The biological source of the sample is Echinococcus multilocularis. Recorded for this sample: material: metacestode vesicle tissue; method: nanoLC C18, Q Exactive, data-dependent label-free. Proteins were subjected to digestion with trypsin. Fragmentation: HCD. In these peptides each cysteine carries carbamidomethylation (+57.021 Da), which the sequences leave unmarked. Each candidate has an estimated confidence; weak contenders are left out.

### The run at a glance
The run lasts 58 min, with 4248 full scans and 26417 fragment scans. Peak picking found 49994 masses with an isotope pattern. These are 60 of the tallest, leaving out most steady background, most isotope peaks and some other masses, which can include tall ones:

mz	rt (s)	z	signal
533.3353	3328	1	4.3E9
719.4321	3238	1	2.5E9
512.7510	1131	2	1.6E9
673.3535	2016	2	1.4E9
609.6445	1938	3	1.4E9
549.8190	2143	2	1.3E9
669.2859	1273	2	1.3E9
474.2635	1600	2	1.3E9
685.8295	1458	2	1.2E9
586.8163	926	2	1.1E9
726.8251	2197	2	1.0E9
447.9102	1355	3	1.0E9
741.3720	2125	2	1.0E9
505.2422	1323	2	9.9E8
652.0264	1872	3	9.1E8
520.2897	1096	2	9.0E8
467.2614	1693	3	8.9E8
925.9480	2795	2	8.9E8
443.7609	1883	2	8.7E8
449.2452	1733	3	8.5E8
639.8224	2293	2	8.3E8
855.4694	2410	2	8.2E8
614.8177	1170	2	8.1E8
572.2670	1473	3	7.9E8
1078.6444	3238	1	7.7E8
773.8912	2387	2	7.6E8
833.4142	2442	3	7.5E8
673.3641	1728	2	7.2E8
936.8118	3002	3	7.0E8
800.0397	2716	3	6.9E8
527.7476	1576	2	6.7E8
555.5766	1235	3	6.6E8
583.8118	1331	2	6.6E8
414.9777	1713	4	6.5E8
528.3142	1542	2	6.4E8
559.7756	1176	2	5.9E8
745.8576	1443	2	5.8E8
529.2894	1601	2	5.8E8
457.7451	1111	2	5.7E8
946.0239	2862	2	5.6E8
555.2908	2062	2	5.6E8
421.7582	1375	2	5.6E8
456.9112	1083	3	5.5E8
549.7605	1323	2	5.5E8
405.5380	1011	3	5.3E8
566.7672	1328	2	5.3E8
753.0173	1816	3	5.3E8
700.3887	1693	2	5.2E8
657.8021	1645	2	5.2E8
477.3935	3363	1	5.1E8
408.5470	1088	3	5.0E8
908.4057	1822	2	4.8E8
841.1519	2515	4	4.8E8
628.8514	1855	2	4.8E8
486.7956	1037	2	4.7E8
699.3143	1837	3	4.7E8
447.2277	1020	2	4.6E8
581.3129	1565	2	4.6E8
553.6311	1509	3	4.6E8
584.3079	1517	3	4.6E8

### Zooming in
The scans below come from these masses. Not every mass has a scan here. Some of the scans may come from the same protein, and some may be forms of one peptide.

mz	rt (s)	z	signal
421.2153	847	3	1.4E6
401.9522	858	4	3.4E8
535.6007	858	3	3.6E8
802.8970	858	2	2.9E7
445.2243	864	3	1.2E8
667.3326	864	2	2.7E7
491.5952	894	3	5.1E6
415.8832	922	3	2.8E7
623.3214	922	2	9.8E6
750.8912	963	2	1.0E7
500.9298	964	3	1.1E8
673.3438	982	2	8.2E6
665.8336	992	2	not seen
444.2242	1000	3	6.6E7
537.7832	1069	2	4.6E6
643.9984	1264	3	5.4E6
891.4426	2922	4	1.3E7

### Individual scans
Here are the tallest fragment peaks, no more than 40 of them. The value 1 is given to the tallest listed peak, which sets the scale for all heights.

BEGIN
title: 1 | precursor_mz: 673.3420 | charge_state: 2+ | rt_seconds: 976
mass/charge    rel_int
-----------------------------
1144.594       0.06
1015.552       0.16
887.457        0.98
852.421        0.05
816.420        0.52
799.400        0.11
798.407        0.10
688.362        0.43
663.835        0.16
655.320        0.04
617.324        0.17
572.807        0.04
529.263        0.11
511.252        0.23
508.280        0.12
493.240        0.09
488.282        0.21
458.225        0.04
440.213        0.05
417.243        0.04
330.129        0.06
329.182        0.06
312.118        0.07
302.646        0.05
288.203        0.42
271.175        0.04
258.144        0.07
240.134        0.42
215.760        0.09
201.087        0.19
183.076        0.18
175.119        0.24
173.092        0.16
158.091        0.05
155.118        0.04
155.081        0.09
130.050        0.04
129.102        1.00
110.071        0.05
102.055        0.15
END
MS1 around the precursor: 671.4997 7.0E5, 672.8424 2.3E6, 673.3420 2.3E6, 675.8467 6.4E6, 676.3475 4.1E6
Match: EAEKAQAEAELR isolated at M+1
Match confidence: 0.99
Ions assigned:
102.055,a(1)
158.091,y(1)-NH3
173.092,a(2)
175.119,y(1)
183.076,b(2)-H2O
201.087,b(2)
240.134,EK-H2O internal
258.144,EK internal
271.175,y(2)-NH3
288.203,y(2)
312.118,b(3)-H2O
329.182,AEK internal
330.129,b(3)
417.243,y(3)
440.213,b(4)-H2O
458.225,b(4)
488.282,y(4)
508.280,y(9)²⁺
511.252,b(5)-H2O
529.263,b(5)
617.324,y(5)
663.835,prec-H2O²⁺
688.362,y(6)
798.407,y(7)-H2O
799.400,y(7)-NH3
816.420,y(7)
887.457,y(8)
1015.552,y(9)
1144.594,y(10)

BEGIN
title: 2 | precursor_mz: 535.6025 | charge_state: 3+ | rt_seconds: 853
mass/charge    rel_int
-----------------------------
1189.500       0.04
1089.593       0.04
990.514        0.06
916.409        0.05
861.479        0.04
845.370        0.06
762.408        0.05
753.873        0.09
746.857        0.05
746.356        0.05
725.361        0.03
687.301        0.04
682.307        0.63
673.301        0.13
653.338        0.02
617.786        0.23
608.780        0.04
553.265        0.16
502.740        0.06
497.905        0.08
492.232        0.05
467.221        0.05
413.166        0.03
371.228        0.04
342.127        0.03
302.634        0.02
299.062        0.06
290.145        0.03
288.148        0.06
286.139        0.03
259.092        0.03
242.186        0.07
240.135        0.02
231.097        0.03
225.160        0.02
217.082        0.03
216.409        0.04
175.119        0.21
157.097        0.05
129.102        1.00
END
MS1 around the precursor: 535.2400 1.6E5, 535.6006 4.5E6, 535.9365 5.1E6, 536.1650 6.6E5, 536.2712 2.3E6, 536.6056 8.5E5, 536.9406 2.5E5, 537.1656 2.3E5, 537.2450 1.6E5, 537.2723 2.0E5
Match: LKEETAASAEERDR
Match confidence: 0.99
Ions assigned:
175.119,y(1)
225.160,b(2)-NH3
231.097,ET internal
242.186,b(2)
259.092,EE internal
288.148,y(4)²⁺
290.145,y(2)
371.228,b(3)
467.221,y(8)²⁺
497.905,y(13)³⁺
502.740,y(9)²⁺
553.265,y(10)²⁺
608.780,y(11)-H2O²⁺
617.786,y(11)²⁺
673.301,y(12)-H2O²⁺
682.307,y(12)²⁺
687.301,y(5)-NH3
746.356,y(13)²⁺
746.857,y(13)²⁺+i
845.370,y(7)-NH3
916.409,y(8)-NH3
Looks chimeric with: VGGSSEVEVSEKKDR, 3+, precursor 535.94. Ions: b(2) 157.097, y(6) 762.408, y(7) 861.479, y(8) 990.514, y(9) 1089.593

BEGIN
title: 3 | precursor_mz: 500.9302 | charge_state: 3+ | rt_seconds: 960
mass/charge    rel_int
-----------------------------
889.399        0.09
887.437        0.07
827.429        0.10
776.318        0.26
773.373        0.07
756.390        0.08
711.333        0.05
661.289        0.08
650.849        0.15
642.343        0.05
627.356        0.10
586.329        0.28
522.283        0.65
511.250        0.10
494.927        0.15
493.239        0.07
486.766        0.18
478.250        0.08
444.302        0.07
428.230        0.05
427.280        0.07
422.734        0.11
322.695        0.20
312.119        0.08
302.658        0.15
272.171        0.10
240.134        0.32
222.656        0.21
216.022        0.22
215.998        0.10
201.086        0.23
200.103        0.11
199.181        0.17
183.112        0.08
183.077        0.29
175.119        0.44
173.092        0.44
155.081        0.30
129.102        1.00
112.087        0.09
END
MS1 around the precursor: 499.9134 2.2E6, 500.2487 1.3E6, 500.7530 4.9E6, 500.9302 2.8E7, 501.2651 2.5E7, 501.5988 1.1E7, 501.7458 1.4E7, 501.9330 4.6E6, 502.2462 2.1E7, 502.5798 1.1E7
Match: EAEKAQAEAELRR
Match confidence: 0.99
Ions assigned:
112.087,Imm-R-NH3
173.092,a(2)
175.119,y(1)
183.077,b(2)-H2O
200.103,AQ internal
201.086,b(2)
222.656,y(3)²⁺
312.119,b(3)-H2O
322.695,y(5)²⁺
422.734,y(7)²⁺
427.280,y(3)-NH3
444.302,y(3)
478.250,y(8)-NH3²⁺
486.766,y(8)²⁺
494.927,prec-H2O³⁺
511.250,b(5)-H2O
522.283,y(9)²⁺
586.329,y(10)²⁺
627.356,y(5)-NH3
642.343,y(11)-NH3²⁺
650.849,y(11)²⁺
711.333,b(7)-NH3
756.390,y(6)-NH3
827.429,y(7)-NH3

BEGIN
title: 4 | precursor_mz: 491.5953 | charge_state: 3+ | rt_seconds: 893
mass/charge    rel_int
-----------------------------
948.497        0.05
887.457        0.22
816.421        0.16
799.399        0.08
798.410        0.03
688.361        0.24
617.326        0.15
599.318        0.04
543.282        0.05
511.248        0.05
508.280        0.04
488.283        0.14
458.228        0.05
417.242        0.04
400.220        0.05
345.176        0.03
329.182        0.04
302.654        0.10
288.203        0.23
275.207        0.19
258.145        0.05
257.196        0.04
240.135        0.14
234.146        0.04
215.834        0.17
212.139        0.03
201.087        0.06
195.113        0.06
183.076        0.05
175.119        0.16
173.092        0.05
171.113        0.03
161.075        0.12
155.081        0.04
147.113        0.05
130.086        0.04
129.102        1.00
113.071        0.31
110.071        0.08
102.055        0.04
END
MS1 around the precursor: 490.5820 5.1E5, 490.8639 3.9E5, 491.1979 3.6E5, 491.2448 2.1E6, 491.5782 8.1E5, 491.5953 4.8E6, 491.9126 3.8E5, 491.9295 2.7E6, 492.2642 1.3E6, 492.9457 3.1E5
Match: KEAEKAQAEAELR
Match confidence: 0.99
Ions assigned:
102.055,Imm-E
173.092,EA-CO internal
175.119,y(1)
183.076,EA-H2O internal
201.087,EA internal
240.135,b(2)-H2O
258.145,b(2)
288.203,y(2)
329.182,b(3)
400.220,y(3)-NH3
417.242,y(3)
458.228,b(4)
488.283,y(4)
508.280,y(9)²⁺
599.318,y(5)-H2O
617.326,y(5)
688.361,y(6)
798.410,y(7)-H2O
799.399,y(7)-NH3
816.421,y(7)
887.457,y(8)

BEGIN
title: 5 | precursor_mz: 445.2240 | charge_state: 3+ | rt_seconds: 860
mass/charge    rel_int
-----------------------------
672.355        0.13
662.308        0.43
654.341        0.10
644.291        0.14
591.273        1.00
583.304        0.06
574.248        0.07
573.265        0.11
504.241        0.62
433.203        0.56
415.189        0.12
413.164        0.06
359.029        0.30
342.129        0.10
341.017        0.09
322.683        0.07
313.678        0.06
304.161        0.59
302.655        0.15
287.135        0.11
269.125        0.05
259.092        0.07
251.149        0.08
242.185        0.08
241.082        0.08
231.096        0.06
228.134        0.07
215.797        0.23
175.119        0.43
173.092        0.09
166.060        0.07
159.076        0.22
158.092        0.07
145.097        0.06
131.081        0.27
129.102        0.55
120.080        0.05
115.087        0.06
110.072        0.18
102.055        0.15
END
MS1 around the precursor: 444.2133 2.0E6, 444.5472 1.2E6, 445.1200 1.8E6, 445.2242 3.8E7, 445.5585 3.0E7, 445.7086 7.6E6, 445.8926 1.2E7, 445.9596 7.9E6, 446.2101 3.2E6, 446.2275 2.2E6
Match: LKEETAASAEER
Match confidence: 0.95
Ions assigned:
102.055,Imm-E
131.081,AS-CO internal
145.097,TA-CO internal
158.092,y(1)-NH3
159.076,AS internal
173.092,TA internal
175.119,y(1)
231.096,ET internal
241.082,EE-H2O internal
242.185,b(2)
259.092,EE internal
287.135,y(2)-NH3
304.161,y(2)
415.189,y(3)-H2O
433.203,y(3)
504.241,y(4)
573.265,y(5)-H2O
574.248,y(5)-NH3
583.304,b(5)-H2O
591.273,y(5)
654.341,b(6)-H2O
662.308,y(6)
672.355,b(6)

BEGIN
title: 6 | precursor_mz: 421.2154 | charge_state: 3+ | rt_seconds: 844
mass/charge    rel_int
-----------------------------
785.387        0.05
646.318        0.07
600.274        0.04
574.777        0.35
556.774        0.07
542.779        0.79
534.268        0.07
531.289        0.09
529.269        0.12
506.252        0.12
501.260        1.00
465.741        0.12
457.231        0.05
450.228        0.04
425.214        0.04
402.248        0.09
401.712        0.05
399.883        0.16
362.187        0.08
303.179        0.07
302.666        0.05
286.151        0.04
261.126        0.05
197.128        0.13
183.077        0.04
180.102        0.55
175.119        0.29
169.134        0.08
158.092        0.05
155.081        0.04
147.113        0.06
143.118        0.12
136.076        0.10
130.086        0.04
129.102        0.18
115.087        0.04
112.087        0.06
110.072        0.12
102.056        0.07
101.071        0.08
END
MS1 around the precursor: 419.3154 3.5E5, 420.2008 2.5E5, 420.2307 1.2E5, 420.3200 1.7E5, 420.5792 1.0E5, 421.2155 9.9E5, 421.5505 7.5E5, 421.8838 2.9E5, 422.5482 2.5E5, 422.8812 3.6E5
Match: LM[Oxidation]AQRDEVQR
Match confidence: 0.99
Ions assigned:
101.071,Imm-Q
102.056,Imm-E
112.087,Imm-R-NH3
158.092,y(1)-NH3
175.119,y(1)
197.128,b(2)-CH4SO
261.126,b(2)
286.151,y(2)-NH3
303.179,y(2)
399.883,prec-CH4SO³⁺
401.712,y(6)²⁺
402.248,y(3)
457.231,y(7)-NH3²⁺
465.741,y(7)²⁺
501.260,y(8)²⁺
531.289,y(4)
542.779,y(9)-CH4SO²⁺
574.777,y(9)²⁺
646.318,y(5)
785.387,y(6)-NH3

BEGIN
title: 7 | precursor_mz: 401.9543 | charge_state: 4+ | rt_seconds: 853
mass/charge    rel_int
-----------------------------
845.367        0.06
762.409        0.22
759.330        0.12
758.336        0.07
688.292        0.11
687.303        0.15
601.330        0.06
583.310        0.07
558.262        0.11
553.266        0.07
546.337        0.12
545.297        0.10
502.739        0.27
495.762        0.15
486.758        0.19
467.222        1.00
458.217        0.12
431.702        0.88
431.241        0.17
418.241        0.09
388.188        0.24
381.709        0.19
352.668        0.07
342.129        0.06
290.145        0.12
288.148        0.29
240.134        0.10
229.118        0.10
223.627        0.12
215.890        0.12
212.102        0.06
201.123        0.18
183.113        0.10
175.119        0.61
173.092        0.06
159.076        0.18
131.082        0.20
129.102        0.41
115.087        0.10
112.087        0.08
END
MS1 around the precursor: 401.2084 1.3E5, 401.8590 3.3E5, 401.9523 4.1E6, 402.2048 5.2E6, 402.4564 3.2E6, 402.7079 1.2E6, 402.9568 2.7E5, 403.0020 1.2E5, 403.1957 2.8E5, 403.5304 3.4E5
Same neutral mass as scan 2, in a different charge state and at about the same time. The peaks in common include scan 2's y(1), y(2), y(4)²⁺, y(8)²⁺, y(9)²⁺ and y(10)²⁺.
Match: LKEETAASAEERDR
Match confidence: 0.98
Ions assigned:
112.087,Imm-R-NH3
131.082,AS-CO internal
159.076,AS internal
173.092,TA internal
175.119,y(1)
223.627,y(3)²⁺
288.148,y(4)²⁺
290.145,y(2)
352.668,y(5)²⁺
388.188,y(6)²⁺
431.702,y(7)²⁺
458.217,y(8)-H2O²⁺
467.222,y(8)²⁺
502.739,y(9)²⁺
553.266,y(10)²⁺
558.262,y(4)-NH3
583.310,b(5)-H2O
687.303,y(5)-NH3
758.336,y(6)-NH3
845.367,y(7)-NH3

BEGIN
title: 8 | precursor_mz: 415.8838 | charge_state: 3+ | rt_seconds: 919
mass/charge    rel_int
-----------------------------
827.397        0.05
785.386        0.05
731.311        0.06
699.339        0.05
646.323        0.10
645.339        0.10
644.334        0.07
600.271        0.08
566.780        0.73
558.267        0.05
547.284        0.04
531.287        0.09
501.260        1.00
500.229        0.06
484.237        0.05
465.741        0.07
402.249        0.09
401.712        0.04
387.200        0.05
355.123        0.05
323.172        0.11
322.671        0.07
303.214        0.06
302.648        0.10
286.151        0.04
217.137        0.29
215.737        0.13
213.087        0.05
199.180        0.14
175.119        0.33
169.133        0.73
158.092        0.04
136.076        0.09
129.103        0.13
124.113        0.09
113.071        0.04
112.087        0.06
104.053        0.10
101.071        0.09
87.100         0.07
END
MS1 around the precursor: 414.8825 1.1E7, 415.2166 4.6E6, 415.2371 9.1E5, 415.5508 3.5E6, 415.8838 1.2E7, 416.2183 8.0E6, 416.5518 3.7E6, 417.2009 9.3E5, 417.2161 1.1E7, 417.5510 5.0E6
Against scan 6, the neutral mass is about 15.99 Da lighter. The peaks in common include scan 6's y(1), y(3), y(4), y(6)²⁺, y(7)²⁺ and y(8)²⁺. Moved by the same mass, divided by the ion's charge: that scan's y(9)²⁺ to 566.780.
Match: LMAQRDEVQR
Match confidence: 0.99
Ions assigned:
101.071,Imm-Q
104.053,Imm-M
112.087,Imm-R-NH3
158.092,y(1)-NH3
175.119,y(1)
217.137,a(2)
286.151,y(2)-NH3
401.712,y(6)²⁺
402.249,y(3)
465.741,y(7)²⁺
501.260,y(8)²⁺
531.287,y(4)
558.267,y(9)-NH3²⁺
566.780,y(9)²⁺
785.386,y(6)-NH3

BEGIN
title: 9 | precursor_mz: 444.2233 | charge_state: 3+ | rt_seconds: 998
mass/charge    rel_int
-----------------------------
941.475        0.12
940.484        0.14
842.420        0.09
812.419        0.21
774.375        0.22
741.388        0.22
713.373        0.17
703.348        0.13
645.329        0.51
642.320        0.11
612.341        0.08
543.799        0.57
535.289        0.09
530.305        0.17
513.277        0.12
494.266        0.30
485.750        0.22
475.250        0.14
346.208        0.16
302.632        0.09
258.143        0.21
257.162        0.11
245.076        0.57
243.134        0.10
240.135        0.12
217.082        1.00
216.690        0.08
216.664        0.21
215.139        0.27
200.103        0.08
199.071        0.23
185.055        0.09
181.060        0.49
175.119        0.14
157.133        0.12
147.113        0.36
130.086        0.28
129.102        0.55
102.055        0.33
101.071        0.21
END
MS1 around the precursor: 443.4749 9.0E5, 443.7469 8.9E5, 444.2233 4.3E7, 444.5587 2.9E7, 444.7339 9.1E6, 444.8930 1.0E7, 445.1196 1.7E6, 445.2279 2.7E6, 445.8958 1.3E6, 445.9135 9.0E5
Match: DEVQREVEAQK
Match confidence: 0.99
Ions assigned:
101.071,Imm-Q
102.055,Imm-E
129.102,y(1)-H2O
130.086,y(1)-NH3
147.113,y(1)
200.103,AQ internal
217.082,a(2)
245.076,b(2)
257.162,y(2)-H2O
258.143,y(2)-NH3
346.208,y(3)
475.250,y(4)
485.750,y(8)-NH3²⁺
494.266,y(8)²⁺
513.277,EVQR internal
535.289,y(9)-NH3²⁺
543.799,y(9)²⁺

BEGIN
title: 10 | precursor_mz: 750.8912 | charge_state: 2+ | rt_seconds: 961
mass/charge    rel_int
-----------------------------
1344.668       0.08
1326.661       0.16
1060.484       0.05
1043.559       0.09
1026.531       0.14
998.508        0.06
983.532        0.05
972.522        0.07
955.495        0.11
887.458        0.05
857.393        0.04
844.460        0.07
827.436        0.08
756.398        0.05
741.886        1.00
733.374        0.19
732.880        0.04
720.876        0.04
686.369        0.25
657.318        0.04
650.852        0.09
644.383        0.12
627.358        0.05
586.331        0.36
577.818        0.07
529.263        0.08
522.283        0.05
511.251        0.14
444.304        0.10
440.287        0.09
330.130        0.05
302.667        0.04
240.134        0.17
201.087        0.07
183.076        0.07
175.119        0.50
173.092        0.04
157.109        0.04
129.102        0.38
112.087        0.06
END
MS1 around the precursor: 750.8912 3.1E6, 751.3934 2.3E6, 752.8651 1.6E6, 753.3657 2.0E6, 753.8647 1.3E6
Same neutral mass as scan 3, in a different charge state and at about the same time. The peaks in common include that scan's b(2), y(1), y(3), y(9)²⁺, y(10)²⁺ and y(11)²⁺.
Match: EAEKAQAEAELRR
Match confidence: 0.99
Ions assigned:
112.087,Imm-R-NH3
157.109,y(1)-H2O
173.092,a(2)
175.119,y(1)
183.076,b(2)-H2O
201.087,b(2)
330.130,b(3)
444.304,y(3)
511.251,b(5)-H2O
522.283,y(9)²⁺
529.263,b(5)
577.818,y(10)-NH3²⁺
586.331,y(10)²⁺
627.358,y(5)-NH3
644.383,y(5)
650.852,y(11)²⁺
657.318,b(6)
686.369,y(12)²⁺
741.886,prec-H2O²⁺
756.398,y(6)-NH3
827.436,y(7)-NH3
844.460,y(7)
857.393,b(8)
955.495,y(8)-NH3
972.522,y(8)
1026.531,y(9)-NH3
1043.559,y(9)
1326.661,b(12)

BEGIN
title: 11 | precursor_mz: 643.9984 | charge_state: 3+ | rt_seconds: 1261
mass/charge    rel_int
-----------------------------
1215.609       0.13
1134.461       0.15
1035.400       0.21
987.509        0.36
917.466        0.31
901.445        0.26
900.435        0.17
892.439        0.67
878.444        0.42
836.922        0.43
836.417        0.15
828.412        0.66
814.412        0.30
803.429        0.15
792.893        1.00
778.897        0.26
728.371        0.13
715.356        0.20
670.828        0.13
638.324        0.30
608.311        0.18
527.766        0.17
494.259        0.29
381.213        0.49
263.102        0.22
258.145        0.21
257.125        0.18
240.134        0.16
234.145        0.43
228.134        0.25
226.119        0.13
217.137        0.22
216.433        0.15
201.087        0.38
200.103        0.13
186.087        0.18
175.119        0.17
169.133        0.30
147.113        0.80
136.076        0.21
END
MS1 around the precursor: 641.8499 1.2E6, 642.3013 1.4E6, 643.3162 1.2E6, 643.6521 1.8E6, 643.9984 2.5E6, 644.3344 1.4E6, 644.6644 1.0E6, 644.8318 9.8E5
Match: LMAQRDEVQREVEAQK
Match confidence: 0.90
Ions assigned:
147.113,y(1)
200.103,AQ internal
201.087,EA internal
217.137,a(2)
228.134,VQ internal
258.145,y(2)-NH3
494.259,y(8)²⁺
608.311,y(10)²⁺
638.324,prec-NH3³⁺
715.356,b(6)
728.371,b(12)²⁺
792.893,b(13)²⁺
828.412,b(14)²⁺
892.439,b(15)²⁺
900.435,y(15)-NH3²⁺
987.509,y(8)

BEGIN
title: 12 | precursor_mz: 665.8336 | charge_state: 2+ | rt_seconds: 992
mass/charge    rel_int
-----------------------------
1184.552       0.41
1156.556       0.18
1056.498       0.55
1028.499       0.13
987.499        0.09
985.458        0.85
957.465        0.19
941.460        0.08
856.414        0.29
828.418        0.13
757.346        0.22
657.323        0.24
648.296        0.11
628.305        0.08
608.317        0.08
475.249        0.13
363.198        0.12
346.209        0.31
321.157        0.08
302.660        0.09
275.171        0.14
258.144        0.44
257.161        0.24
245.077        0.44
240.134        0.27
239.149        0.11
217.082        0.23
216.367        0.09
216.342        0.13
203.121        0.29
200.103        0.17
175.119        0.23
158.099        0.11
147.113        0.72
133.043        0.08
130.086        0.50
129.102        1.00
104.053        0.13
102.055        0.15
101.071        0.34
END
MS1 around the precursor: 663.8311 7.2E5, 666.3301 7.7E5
Same neutral mass as scan 9, in a different charge state and at about the same time. The peaks in common include scan 9's b(2), y(1), y(3) and y(4).
Match: DEVQREVEAQK
Match confidence: 0.99
Ions assigned:
101.071,Imm-Q
102.055,Imm-E
129.102,y(1)-H2O
130.086,y(1)-NH3
147.113,y(1)
200.103,AQ internal
217.082,a(2)
245.077,b(2)
257.161,y(2)-H2O
258.144,y(2)-NH3
275.171,y(2)
346.209,y(3)
475.249,y(4)
608.317,y(10)²⁺
628.305,b(5)
657.323,prec-NH3²⁺
757.346,b(6)
828.418,a(7)
856.414,b(7)
957.465,a(8)
985.458,b(8)
1028.499,a(9)
1056.498,b(9)
1156.556,a(10)
1184.552,b(10)

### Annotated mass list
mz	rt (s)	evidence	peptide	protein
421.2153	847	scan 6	LM[Oxidation]AQRDEVQR	elp
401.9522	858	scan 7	LKEETAASAEERDR	elp
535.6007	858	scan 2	LKEETAASAEERDR	elp
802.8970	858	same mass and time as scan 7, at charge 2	LKEETAASAEERDR	elp
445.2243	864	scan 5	LKEETAASAEER	elp
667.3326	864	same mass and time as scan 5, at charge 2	LKEETAASAEER	elp
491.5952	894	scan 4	KEAEKAQAEAELR	elp
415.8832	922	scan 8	LMAQRDEVQR	elp
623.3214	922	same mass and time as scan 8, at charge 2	LMAQRDEVQR	elp
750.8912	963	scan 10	EAEKAQAEAELRR	elp
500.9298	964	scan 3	EAEKAQAEAELRR	elp
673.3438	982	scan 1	EAEKAQAEAELR isolated at M+1	elp
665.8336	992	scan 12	DEVQREVEAQK	elp
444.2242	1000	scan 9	DEVQREVEAQK	elp
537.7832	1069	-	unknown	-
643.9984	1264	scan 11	LMAQRDEVQREVEAQK	elp
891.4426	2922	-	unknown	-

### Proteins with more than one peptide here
- Scans 1, 2, 3, 4, 5, 6, 7, 8, 9, 10, 11 and 12: 8 peptides of Antigen II/3 (elp, Q05768). These scans cover residues 398-427 and 433-446 of its 559 residues.